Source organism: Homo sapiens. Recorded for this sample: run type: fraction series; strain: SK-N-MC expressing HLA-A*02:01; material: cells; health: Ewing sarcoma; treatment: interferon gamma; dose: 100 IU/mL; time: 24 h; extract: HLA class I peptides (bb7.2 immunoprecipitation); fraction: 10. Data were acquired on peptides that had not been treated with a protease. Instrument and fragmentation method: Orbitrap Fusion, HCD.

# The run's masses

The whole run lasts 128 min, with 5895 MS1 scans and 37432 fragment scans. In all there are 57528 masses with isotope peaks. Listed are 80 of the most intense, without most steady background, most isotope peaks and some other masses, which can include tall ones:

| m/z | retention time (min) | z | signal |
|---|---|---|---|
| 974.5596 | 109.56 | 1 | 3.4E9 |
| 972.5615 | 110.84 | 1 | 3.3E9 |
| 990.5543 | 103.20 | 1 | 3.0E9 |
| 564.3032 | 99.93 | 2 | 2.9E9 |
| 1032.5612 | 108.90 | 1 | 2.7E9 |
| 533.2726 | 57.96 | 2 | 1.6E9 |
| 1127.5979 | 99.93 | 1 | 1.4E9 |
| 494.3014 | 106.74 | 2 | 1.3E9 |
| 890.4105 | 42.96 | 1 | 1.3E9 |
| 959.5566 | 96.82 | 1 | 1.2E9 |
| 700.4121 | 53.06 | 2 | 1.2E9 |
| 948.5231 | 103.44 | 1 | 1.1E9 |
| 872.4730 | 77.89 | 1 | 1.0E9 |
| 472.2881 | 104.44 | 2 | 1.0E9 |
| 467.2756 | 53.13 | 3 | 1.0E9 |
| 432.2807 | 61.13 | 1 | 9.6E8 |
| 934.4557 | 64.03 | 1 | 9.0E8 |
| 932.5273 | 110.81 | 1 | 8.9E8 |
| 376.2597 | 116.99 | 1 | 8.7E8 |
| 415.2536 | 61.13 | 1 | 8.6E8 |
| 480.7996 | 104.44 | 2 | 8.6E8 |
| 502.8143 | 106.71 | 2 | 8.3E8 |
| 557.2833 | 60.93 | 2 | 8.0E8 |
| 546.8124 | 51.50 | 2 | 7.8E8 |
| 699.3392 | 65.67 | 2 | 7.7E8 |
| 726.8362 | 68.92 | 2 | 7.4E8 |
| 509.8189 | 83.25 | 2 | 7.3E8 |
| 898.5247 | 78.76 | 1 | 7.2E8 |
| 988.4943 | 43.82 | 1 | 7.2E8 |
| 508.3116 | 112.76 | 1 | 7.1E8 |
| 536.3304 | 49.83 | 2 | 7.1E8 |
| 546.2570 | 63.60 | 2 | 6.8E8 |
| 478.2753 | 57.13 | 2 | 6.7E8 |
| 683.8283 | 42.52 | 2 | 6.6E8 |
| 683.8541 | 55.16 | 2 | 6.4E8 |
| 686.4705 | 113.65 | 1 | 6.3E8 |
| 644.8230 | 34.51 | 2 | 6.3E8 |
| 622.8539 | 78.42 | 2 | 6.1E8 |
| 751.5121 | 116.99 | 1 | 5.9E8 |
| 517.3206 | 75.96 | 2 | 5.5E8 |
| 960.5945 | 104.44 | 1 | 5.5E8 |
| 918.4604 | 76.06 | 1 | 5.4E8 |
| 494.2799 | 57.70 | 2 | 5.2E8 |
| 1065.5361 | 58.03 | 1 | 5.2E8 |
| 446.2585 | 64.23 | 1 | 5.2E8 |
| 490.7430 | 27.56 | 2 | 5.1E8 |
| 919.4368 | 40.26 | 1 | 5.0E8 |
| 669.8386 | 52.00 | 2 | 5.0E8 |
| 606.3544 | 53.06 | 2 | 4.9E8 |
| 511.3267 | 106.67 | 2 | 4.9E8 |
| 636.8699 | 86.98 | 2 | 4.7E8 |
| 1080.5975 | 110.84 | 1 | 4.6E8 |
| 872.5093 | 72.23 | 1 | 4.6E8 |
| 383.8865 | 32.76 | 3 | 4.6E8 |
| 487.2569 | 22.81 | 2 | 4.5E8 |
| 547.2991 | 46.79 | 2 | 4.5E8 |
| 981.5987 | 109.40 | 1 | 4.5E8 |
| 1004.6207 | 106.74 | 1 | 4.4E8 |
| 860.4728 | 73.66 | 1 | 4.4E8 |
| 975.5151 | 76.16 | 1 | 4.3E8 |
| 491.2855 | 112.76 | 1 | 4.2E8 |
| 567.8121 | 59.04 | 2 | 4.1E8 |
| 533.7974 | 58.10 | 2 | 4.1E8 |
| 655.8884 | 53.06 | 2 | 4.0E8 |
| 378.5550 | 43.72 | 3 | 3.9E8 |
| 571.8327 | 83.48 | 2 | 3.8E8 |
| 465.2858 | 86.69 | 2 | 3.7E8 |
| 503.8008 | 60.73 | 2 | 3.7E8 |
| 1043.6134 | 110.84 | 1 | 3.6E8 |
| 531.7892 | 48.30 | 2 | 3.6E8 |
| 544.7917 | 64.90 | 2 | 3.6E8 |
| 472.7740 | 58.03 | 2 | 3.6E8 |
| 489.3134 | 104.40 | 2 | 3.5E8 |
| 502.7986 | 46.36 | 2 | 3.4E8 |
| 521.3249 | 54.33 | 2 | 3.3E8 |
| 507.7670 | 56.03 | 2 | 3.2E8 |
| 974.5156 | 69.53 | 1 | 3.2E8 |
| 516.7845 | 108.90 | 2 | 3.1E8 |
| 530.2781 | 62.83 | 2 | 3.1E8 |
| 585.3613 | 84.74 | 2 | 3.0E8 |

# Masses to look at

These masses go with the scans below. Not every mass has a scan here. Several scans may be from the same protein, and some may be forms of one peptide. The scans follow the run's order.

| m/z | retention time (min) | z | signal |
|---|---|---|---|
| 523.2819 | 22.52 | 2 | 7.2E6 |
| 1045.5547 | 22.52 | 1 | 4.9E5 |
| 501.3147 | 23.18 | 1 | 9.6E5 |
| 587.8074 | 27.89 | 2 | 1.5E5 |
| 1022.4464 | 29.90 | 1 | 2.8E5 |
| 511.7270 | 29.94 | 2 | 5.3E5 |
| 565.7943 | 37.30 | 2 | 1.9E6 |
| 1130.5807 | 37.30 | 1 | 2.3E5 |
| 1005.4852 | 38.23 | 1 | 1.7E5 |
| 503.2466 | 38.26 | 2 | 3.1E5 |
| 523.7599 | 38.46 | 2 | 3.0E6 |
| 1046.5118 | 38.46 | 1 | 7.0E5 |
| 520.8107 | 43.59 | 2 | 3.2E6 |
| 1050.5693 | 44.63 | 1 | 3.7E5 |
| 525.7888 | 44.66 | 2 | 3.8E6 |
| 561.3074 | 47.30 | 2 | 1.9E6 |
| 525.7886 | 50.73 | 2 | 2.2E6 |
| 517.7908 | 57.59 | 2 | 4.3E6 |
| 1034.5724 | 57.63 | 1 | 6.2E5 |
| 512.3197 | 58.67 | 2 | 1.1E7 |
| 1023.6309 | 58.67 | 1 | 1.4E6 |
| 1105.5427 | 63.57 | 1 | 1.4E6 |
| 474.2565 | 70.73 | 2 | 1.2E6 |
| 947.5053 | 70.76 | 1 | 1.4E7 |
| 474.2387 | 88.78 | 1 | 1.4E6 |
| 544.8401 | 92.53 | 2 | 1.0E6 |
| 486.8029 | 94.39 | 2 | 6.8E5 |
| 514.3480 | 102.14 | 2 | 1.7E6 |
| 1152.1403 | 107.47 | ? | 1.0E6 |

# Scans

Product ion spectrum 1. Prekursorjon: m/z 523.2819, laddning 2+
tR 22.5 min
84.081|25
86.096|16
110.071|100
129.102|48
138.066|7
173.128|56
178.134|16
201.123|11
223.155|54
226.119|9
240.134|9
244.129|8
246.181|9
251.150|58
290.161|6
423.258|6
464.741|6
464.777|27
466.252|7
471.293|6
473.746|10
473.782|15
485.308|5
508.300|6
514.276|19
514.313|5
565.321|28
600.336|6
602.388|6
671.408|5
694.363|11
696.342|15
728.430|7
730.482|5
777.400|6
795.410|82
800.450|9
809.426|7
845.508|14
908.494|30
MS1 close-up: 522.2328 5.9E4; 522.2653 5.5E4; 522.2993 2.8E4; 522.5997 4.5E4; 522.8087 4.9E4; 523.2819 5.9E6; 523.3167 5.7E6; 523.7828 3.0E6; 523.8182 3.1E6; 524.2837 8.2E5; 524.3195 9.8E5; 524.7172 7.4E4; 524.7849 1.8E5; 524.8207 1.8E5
Best candidate: HLTEGPHRV
Certainty: near certain
Interpreted peaks: imm(H) = 110.071; y7+ = 795.410; b2+ = 251.150; a2+ = 223.155; y8+ = 908.494; y5+ = 565.321; parent-H2O++ = 514.276; imm(L/I) = 86.096; y6+ = 694.363; y4+ = 508.300; b8++ = 464.741; y7-H2O+ = 777.400

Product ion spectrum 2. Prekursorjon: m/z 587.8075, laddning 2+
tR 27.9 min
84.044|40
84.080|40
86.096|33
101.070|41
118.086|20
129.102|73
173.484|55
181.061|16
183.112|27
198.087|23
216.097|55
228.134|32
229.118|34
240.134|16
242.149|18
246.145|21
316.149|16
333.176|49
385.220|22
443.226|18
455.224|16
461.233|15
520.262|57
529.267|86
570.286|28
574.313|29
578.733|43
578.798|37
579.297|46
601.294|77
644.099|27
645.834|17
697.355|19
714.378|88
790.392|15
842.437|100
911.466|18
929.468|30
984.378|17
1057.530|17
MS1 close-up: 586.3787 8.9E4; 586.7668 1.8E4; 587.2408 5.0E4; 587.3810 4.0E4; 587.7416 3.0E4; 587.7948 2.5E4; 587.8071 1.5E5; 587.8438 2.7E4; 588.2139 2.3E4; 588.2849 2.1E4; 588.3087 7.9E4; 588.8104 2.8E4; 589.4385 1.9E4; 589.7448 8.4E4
Best candidate: KQQSELQSQV
Certainty: near certain
Interpreted peaks: b7+ = 842.437; b6+ = 714.378; b9++ = 529.267; b5+ = 601.294; b9-H2O++ = 520.262; internal QS = 216.097; y3+ = 333.176; parent-NH3++ = 579.297; imm(Q) = 101.070; imm(E-H2O) = 84.044; imm(K-NH3) = 84.080; parent-H2O++ = 578.798; y2-NH3+ = 229.118; imm(L/I) = 86.096; y2-H2O+ = 228.134; b8+ = 929.468; y5+ = 574.313; internal QS-H2O = 198.087; b3+ = 385.220; y2+ = 246.145; y1+ = 118.086; b6-NH3+ = 697.355; y4-H2O+ = 443.226; internal LQ = 242.149; b9+ = 1057.530; y3-NH3+ = 316.149; b2-NH3+ = 240.134; b4-NH3+ = 455.224; y4+ = 461.233; y7+ = 790.392

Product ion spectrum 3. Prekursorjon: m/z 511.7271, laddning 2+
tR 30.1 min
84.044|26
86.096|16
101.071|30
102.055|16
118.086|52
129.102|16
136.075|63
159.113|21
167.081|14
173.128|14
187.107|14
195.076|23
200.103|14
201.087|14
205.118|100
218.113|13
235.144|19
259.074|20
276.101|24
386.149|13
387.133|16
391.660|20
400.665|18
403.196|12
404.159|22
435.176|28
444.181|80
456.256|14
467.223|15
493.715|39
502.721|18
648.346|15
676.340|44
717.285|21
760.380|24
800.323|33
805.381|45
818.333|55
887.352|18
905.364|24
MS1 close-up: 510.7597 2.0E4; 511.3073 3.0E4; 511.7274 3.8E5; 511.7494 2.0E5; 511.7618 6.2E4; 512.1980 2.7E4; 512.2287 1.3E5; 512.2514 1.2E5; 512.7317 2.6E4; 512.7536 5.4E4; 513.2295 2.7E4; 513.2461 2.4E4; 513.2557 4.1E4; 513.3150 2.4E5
Best candidate: QM(ox)QPDTTSV
Certainty: near certain
Interpreted peaks: y2+ = 205.118; b7+ = 818.333; y1+ = 118.086; b7-H2O+ = 800.323; a1+ = 101.071; imm(Q-NH3) = 84.044; b8+ = 905.364; b2+ = 276.101; b3+ = 404.159; b6+ = 717.285; b2-NH3+ = 259.074; b8-H2O+ = 887.352; parent-H2O++ = 502.721; b3-NH3+ = 387.133; y2-H2O+ = 187.107; b3-H2O+ = 386.149

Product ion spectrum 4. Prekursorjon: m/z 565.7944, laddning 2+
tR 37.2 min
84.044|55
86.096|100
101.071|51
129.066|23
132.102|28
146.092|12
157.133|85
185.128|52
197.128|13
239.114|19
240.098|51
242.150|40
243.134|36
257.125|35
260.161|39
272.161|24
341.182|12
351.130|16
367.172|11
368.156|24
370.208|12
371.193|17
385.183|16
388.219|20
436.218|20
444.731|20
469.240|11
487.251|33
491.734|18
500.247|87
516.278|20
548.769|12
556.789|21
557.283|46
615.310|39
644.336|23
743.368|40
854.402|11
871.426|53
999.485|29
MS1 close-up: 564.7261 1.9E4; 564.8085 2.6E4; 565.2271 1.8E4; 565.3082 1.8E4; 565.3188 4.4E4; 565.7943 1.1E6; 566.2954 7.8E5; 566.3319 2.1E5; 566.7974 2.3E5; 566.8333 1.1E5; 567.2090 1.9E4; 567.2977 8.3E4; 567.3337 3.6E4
Best candidate: ALSSQQQQQL
Certainty: near certain
Interpreted peaks: imm(L/I) = 86.096; a2+ = 157.133; imm(Q-NH3) = 84.044; b8+ = 871.426; b2+ = 185.128; imm(Q) = 101.071; parent-NH3++ = 557.283; y2-H2O+ = 242.150; b7+ = 743.368; y2+ = 260.161; b6+ = 615.310; y2-NH3+ = 243.134; internal QQ = 257.125; b5+ = 487.251; b9+ = 999.485; y1+ = 132.102; b3+ = 272.161; y5+ = 644.336; parent-H2O++ = 556.789; y3+ = 388.219; y4+ = 516.278; y3-NH3+ = 371.193; internal QQQ = 385.183; b4-H2O+ = 341.182; y3-H2O+ = 370.208; b5-H2O+ = 469.240; b8-NH3+ = 854.402

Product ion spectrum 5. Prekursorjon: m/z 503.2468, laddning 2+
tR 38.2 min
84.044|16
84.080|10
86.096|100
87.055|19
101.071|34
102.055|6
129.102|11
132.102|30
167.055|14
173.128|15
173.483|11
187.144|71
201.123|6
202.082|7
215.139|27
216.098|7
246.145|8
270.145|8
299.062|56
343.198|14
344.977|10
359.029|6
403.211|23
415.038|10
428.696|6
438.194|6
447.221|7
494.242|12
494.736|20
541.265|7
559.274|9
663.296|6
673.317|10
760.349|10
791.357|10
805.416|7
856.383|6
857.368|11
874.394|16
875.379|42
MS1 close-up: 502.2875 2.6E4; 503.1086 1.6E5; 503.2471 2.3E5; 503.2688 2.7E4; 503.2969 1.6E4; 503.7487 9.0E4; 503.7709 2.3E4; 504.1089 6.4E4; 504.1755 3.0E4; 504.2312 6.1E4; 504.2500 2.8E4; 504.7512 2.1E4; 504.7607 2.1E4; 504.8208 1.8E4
Best candidate: TLQSENSNL
Certainty: near certain
Interpreted peaks: imm(L/I) = 86.096; a2+ = 187.144; imm(Q) = 101.071; y1+ = 132.102; b2+ = 215.139; parent-NH3++ = 494.736; imm(N) = 87.055; imm(E-H2O) = 84.044; b8+ = 874.394; b3+ = 343.198; parent-H2O++ = 494.242; b8-NH3+ = 857.368; b6+ = 673.317; y7+ = 791.357; b7+ = 760.349; b5+ = 559.274; y2+ = 246.145; b5-H2O+ = 541.265; internal NS = 202.082; internal QS = 216.098; y4+ = 447.221; b8-H2O+ = 856.383; imm(E) = 102.055; y6+ = 663.296

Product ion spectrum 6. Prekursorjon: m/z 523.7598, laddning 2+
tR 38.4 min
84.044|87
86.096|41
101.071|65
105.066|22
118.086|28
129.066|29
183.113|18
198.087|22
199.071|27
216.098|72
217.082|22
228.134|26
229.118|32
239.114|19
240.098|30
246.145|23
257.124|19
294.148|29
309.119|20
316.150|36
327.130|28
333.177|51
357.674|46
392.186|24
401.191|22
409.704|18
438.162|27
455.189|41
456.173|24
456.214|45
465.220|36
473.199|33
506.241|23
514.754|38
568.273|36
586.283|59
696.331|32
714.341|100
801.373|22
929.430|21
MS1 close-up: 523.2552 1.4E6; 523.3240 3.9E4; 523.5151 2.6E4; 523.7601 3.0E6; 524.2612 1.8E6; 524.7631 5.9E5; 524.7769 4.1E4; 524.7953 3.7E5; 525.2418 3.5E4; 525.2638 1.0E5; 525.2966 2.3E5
Against scan 2, the neutral mass is about 128.10 Da lighter. Recurring here: that scan's y1+, y2+ and y3+. Moved by the same mass: scan 2's b3+ to 257.124 (b2+ here), b5+ to 473.199 (b4+ here), b6+ to 586.283 (b5+ here), b7+ to 714.341 (b6+ here), b8+ to 801.373 (b7+ here).
Best candidate: QQSELQSQV
Certainty: near certain
Interpreted peaks: b6+ = 714.341; imm(E-H2O) = 84.044; internal QS = 216.098; a1+ = 101.071; b5+ = 586.283; y3+ = 333.177; b4-H2O+ = 455.189; imm(L/I) = 86.096; parent-H2O++ = 514.754; y3-NH3+ = 316.150; b5-H2O+ = 568.273; b4+ = 473.199; y2-NH3+ = 229.118; b6-H2O+ = 696.331; b2-NH3+ = 240.098; y1+ = 118.086; b3-NH3+ = 327.130; internal SE-H2O = 199.071; y2-H2O+ = 228.134; b4-NH3+ = 456.173; y2+ = 246.145; b7+ = 801.373; internal QS-H2O = 198.087; internal SE = 217.082; b8+ = 929.430; b2+ = 257.124; b2-H2O+ = 239.114

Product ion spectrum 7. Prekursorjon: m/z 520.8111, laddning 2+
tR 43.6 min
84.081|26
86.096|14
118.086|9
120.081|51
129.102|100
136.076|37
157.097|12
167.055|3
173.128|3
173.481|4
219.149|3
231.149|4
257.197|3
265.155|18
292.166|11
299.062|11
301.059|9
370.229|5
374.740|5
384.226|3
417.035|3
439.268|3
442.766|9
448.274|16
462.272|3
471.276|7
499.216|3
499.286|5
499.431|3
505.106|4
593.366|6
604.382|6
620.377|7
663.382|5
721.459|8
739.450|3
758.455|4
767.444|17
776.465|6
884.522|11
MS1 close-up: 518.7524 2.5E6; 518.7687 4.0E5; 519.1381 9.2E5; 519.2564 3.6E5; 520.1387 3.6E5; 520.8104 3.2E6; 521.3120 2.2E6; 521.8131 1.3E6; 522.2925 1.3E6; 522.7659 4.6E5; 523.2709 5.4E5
Best candidate: GVYKKSIFV
Certainty: near certain
Interpreted peaks: a2+ = 129.102; imm(F) = 120.081; imm(Y) = 136.076; imm(K-NH3) = 84.081; y2+ = 265.155; imm(L/I) = 86.096; b2+ = 157.097; a3+ = 292.166; y7+ = 884.522; y7++ = 442.766; y1+ = 118.086; y6+ = 721.459; y5+ = 593.366; b7+ = 776.465; b6+ = 663.382; b7-H2O+ = 758.455; internal KK = 257.197; b8++ = 462.272

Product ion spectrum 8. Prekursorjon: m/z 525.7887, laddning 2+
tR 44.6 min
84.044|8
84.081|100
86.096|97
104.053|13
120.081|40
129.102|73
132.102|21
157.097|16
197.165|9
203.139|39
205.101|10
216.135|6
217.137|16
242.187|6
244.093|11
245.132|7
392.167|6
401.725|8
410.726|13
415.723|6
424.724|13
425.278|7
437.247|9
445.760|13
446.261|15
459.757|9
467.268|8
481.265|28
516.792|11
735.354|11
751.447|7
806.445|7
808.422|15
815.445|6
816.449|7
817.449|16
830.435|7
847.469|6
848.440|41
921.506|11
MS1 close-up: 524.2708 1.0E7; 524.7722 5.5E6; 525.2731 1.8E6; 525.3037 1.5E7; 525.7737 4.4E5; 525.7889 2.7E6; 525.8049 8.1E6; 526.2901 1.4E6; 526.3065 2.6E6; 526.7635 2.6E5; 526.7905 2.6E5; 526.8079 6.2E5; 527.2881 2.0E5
Best candidate: MLM(ox)KNTIIA
Certainty: near certain
Interpreted peaks: imm(K-NH3) = 84.081; imm(L/I) = 86.096; b7+ = 848.440; y2+ = 203.139; b8++ = 481.265; a2+ = 217.137; b7++ = 424.724; imm(M) = 104.053; b6+ = 735.354; y7+ = 806.445; b2+ = 245.132; b7-H2O+ = 830.435; b3+ = 392.167

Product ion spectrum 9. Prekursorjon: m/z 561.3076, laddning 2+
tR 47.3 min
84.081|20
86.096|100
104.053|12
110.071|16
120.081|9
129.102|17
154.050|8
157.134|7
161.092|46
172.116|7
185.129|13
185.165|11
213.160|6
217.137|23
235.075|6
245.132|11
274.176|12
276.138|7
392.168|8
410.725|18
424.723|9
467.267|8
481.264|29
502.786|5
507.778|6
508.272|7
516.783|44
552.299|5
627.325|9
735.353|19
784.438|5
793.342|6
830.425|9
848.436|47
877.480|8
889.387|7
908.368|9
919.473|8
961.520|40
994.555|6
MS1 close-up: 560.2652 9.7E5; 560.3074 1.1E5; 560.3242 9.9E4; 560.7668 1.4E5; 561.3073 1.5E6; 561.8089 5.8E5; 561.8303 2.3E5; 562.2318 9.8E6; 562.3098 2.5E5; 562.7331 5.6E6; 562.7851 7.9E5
Relative to scan 8, the neutral mass is about 71.04 Da heavier. The peaks in common include scan 8's b2+, b3+, b6+, b7+, b7++ and b8++. Moved by the same mass: scan 8's y2+ to 274.176 (y3+ here), y7+ to 877.480 (y8+ here).
Best candidate: MLM(ox)KNTIIAA
Certainty: near certain
Interpreted peaks: imm(L/I) = 86.096; b7+ = 848.436; y2+ = 161.092; b9++ = 516.783; b8+ = 961.520; b8++ = 481.264; a2+ = 217.137; imm(K-NH3) = 84.081; b6+ = 735.353; internal IA = 185.129; imm(M) = 104.053; y3+ = 274.176; b2+ = 245.132; b7++ = 424.723; b7-H2O+ = 830.425; y8+ = 877.480; b3+ = 392.168; internal IA-CO = 157.134; b9-NH3++ = 508.272; internal M(ox)K = 276.138; b9-H2O++ = 507.778; parent-H2O++ = 552.299; b7-CH4SO+ = 784.438

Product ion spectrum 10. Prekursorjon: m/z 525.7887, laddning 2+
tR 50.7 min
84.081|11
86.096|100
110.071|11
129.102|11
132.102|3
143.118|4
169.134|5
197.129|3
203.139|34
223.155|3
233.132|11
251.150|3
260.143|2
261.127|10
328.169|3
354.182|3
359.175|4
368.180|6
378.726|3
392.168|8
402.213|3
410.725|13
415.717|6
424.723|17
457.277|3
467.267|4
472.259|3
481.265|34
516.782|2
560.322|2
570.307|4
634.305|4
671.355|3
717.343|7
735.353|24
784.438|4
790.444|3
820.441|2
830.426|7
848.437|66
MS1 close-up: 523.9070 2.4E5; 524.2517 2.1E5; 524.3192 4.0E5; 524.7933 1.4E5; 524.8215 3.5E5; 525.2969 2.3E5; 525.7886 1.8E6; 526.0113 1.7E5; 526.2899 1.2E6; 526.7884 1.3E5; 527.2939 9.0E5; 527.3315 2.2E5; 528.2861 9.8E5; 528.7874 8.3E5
Same precursor as scan 8, but 6 min later. A modification may sit on another residue here, which would move the fragments between the two sites. The peaks in common include scan 8's b3+, b6+, b7+, b7++, b8++ and y2+.
Best candidate: M(ox)LMKNTIIA
Certainty: near certain
Interpreted peaks: imm(L/I) = 86.096; b7+ = 848.437; b8++ = 481.265; y2+ = 203.139; b6+ = 735.353; b7++ = 424.723; imm(K-NH3) = 84.081; a2+ = 233.132; b2+ = 261.127; b3+ = 392.168; b6-H2O+ = 717.343; b7-H2O+ = 830.426; b6++ = 368.180; b7-H2O++ = 415.717; b5-CH4SO+ = 570.307; b7-CH4SO+ = 784.438; b5+ = 634.305; b6-H2O++ = 359.175; b2-CH4SO+ = 197.129; b3-CH4SO+ = 328.169; y7+ = 790.444; b6-CH4SO+ = 671.355; b8-H2O++ = 472.259; internal KNTI = 457.277; parent-H2O++ = 516.782; a7+ = 820.441; internal MK = 260.143

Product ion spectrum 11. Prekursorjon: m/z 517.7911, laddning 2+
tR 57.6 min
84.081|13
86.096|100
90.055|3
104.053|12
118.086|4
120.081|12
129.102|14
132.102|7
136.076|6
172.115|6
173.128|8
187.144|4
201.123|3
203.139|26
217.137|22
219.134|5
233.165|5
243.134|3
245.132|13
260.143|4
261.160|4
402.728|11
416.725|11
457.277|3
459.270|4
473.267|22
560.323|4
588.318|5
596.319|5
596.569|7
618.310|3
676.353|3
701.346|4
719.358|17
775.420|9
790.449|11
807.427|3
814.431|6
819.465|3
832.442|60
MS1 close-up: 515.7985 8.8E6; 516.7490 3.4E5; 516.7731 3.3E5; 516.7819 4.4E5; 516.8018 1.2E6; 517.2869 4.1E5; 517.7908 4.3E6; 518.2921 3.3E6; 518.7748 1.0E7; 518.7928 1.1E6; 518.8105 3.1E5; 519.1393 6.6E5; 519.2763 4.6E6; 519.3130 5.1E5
Relative to scan 8, the neutral mass is about 16.00 Da lighter. Recurring here: that scan's b2+ and y2+. Shifted by that mass, divided by the ion's charge: scan 8's b6+ to 719.358, b7+ to 832.442, b7++ to 416.725, b8++ to 473.267, y7+ to 790.449.
Best candidate: MLMKNTIIA
Certainty: near certain
Interpreted peaks: imm(L/I) = 86.096; b7+ = 832.442; y2+ = 203.139; a2+ = 217.137; b8++ = 473.267; b6+ = 719.358; b2+ = 245.132; imm(K-NH3) = 84.081; imm(M) = 104.053; b7++ = 416.725; y7+ = 790.449; b7-H2O+ = 814.431; b6-H2O+ = 701.346; internal MK = 260.143; y1+ = 90.055; b5+ = 618.310; internal KNTI = 457.277

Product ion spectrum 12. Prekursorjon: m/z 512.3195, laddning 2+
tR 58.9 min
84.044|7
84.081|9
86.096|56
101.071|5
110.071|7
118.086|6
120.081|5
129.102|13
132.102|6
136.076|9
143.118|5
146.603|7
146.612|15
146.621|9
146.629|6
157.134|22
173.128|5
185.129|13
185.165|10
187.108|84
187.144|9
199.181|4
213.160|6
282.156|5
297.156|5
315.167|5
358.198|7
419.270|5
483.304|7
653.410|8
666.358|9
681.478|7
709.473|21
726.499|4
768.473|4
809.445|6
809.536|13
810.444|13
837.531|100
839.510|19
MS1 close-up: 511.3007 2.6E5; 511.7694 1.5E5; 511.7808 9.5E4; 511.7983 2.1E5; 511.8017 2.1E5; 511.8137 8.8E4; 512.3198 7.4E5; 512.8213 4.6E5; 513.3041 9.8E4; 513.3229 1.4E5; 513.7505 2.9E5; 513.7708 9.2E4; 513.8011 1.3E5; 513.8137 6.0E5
Best candidate: ALAARLLQPA
Certainty: near certain
Interpreted peaks: b8+ = 837.531; y2+ = 187.108; imm(L/I) = 86.096; a2+ = 157.134; b7+ = 709.473; y8+ = 839.510; b2+ = 185.129; a8+ = 809.536; b5+ = 483.304; imm(Q-NH3) = 84.044; a7+ = 681.478; imm(Q) = 101.071; b8++ = 419.270; y3+ = 315.167; y3-H2O+ = 297.156; y7+ = 768.473

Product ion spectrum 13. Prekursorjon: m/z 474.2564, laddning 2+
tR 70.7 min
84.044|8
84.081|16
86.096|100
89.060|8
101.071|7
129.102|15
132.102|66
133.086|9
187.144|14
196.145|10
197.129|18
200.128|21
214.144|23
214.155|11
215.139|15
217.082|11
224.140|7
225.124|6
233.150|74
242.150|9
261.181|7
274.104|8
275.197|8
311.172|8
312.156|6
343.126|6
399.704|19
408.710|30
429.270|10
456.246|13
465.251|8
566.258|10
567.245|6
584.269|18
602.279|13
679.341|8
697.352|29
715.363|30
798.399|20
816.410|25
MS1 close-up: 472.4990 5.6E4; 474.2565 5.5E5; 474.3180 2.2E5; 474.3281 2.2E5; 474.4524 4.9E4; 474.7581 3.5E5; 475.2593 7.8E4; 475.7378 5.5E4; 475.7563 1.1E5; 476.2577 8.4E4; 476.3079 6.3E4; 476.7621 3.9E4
Best candidate: QLSEGSITL
Certainty: near certain
Interpreted peaks: imm(L/I) = 86.096; y2+ = 233.150; y1+ = 132.102; b7+ = 715.363; b7-H2O+ = 697.352; b8+ = 816.410; b8-H2O+ = 798.399; b6-H2O+ = 584.269; y2-H2O+ = 215.139; b6+ = 602.279; a2+ = 214.155; internal SE = 217.082; b2+ = 242.150; b3-H2O+ = 311.172; internal SEG = 274.104; parent-H2O++ = 465.251; imm(E-H2O) = 84.044; b2-H2O+ = 224.140; a1+ = 101.071; b3-NH3+ = 312.156; b2-NH3+ = 225.124

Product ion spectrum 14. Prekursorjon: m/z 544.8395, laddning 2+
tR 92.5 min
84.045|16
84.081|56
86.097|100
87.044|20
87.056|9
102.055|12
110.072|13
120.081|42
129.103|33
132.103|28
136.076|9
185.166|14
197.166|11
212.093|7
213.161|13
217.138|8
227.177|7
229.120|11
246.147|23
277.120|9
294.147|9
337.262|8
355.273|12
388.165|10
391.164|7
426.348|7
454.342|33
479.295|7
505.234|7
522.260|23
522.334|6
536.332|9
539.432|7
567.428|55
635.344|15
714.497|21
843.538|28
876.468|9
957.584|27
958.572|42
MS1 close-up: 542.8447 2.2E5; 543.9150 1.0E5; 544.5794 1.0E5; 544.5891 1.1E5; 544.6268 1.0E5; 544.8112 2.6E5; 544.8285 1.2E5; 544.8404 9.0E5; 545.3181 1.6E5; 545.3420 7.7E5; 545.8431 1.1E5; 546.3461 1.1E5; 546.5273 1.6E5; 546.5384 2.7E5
Best candidate: KLLVIFENI
Certainty: near certain
Interpreted peaks: imm(L/I) = 86.097; imm(K-NH3) = 84.081; b5+ = 567.428; imm(F) = 120.081; b4+ = 454.342; b7+ = 843.538; y1+ = 132.103; b8+ = 957.584; y4+ = 522.260; y2+ = 246.147; b6+ = 714.497; imm(E-H2O) = 84.045; y5+ = 635.344; internal LV-CO = 185.166; internal LV = 213.161; b3+ = 355.273; imm(E) = 102.055; y2-NH3+ = 229.120; parent-NH3++ = 536.332; internal FE = 277.120; imm(N) = 87.056; b3-H2O+ = 337.262; a5+ = 539.432; internal LL = 227.177; a4+ = 426.348; internal FEN = 391.164; b8++ = 479.295; y4-NH3+ = 505.234

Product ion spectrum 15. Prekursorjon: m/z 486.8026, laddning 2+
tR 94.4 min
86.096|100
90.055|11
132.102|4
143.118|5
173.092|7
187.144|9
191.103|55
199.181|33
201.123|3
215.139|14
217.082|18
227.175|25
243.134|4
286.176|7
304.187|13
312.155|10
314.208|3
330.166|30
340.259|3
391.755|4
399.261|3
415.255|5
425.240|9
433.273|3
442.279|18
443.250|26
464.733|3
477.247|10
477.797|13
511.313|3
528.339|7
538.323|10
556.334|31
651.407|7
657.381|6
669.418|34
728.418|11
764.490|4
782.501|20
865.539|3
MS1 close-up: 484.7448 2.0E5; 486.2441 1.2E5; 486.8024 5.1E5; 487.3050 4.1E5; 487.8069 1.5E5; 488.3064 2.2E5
Best candidate: LSELIILTA
Certainty: toss-up
Close rivals: IISELILTA - long shot
Interpreted peaks (best match): imm(L/I) = 86.096; y2+ = 191.103; b6+ = 669.418; internal LI-CO = 199.181; b5+ = 556.334; b3+ = 330.166; b4+ = 443.250; internal LI = 227.175; b7+ = 782.501; internal SE = 217.082; internal LT = 215.139; parent-H2O++ = 477.797; y3+ = 304.187; y1+ = 90.055; b5-H2O+ = 538.323; b3-H2O+ = 312.155; b4-H2O+ = 425.240; internal LT-CO = 187.144; y3-H2O+ = 286.176; y2-H2O+ = 173.092; b6-H2O+ = 651.407; a5+ = 528.339; a4+ = 415.255; internal EL = 243.134; b7-H2O+ = 764.490; b2+ = 201.123; b8-H2O+ = 865.539; internal LII = 340.259; y4-H2O+ = 399.261

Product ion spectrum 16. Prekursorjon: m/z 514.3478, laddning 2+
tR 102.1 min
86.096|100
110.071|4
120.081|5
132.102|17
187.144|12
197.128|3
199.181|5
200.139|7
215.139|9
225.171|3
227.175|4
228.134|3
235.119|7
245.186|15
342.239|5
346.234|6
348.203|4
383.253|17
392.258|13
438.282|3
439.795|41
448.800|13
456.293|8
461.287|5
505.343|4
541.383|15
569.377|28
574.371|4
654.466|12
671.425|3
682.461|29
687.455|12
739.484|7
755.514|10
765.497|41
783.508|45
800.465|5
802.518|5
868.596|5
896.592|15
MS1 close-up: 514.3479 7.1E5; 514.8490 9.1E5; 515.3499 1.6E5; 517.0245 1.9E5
Best candidate: RLVSLITLL
Certainty: near certain
Interpreted peaks: imm(L/I) = 86.096; b7+ = 783.508; b8-H2O++ = 439.795; b7-H2O+ = 765.497; b6+ = 682.461; b5+ = 569.377; y1+ = 132.102; b7-H2O++ = 383.253; y2+ = 245.186; b8+ = 896.592; a5+ = 541.383; b8++ = 448.800; b7++ = 392.258; a6+ = 654.466; internal IT-CO = 187.144; a7+ = 755.514; internal IT = 215.139; b4+ = 456.293; y3+ = 346.234; a8+ = 868.596; parent-H2O++ = 505.343; b4-H2O+ = 438.282; internal IT-H2O = 197.128
Further peaks fit a co-eluting peptide: LLPHILPLL, charge 2, m/z 514.85; its peaks: b2+ = 227.175; y3+ = 342.239; b4+ = 461.287; b5+ = 574.371; b6+ = 687.455; y7+ = 802.518

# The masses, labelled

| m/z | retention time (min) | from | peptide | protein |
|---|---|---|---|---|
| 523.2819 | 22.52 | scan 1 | HLTEGPHRV | NUDT16L1 |
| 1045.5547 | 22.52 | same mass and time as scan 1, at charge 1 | HLTEGPHRV | NUDT16L1 |
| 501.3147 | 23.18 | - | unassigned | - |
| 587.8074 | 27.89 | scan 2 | KQQSELQSQV | LASP1 |
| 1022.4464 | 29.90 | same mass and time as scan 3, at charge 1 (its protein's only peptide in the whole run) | QM(ox)QPDTTSV | TTK (rests on one peptide) |
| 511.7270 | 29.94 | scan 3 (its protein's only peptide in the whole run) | QM(ox)QPDTTSV | TTK (rests on one peptide) |
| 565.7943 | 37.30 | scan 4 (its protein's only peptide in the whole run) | ALSSQQQQQL | GIGYF2 (rests on one peptide) |
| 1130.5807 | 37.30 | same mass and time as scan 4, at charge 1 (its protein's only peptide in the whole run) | ALSSQQQQQL | GIGYF2 (rests on one peptide) |
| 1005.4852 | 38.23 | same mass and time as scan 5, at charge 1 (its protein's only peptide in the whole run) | TLQSENSNL | GIT2 (rests on one peptide) |
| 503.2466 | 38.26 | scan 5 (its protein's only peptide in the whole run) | TLQSENSNL | GIT2 (rests on one peptide) |
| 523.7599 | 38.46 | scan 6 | QQSELQSQV | LASP1 |
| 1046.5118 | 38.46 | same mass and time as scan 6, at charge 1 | QQSELQSQV | LASP1 |
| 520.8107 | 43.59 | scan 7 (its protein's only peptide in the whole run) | GVYKKSIFV | NDUFB6 (rests on one peptide) |
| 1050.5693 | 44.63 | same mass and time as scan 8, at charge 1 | MLM(ox)KNTIIA | MTHFD2 |
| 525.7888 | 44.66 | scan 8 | MLM(ox)KNTIIA | MTHFD2 |
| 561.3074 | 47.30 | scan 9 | MLM(ox)KNTIIAA | MTHFD2 |
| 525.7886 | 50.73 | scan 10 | M(ox)LMKNTIIA | MTHFD2 |
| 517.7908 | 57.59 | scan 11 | MLMKNTIIA | MTHFD2 |
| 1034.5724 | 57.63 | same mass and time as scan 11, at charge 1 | MLMKNTIIA | MTHFD2 |
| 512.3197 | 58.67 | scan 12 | ALAARLLQPA | MTHFD2 |
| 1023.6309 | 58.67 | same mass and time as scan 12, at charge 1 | ALAARLLQPA | MTHFD2 |
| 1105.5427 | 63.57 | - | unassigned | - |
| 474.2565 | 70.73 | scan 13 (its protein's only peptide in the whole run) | QLSEGSITL | CEP192 (rests on one peptide) |
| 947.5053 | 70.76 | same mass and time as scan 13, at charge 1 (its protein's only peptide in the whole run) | QLSEGSITL | CEP192 (rests on one peptide) |
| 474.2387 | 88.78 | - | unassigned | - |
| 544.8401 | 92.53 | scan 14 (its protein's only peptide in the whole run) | KLLVIFENI | ARMCX3 (rests on one peptide) |
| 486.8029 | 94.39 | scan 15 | LSELIILTA (uncertain) | - |
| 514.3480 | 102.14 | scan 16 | RLVSLITLL | SNX14 |
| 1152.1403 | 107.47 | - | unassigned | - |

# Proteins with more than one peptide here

- Scans 2 and 6: 2 peptides of LIM and SH3 domain protein 1 (LASP1, Q14847). These scans cover residues 75-84 of its 261 residues.
- Scans 8, 9, 10, 11 and 12: 3 peptides of Bifunctional methylenetetrahydrofolate dehydrogenase/cyclohydrolase, mitochondrial (MTHFD2, P13995). These scans cover residues 9-18 and 319-328 of its 350 residues.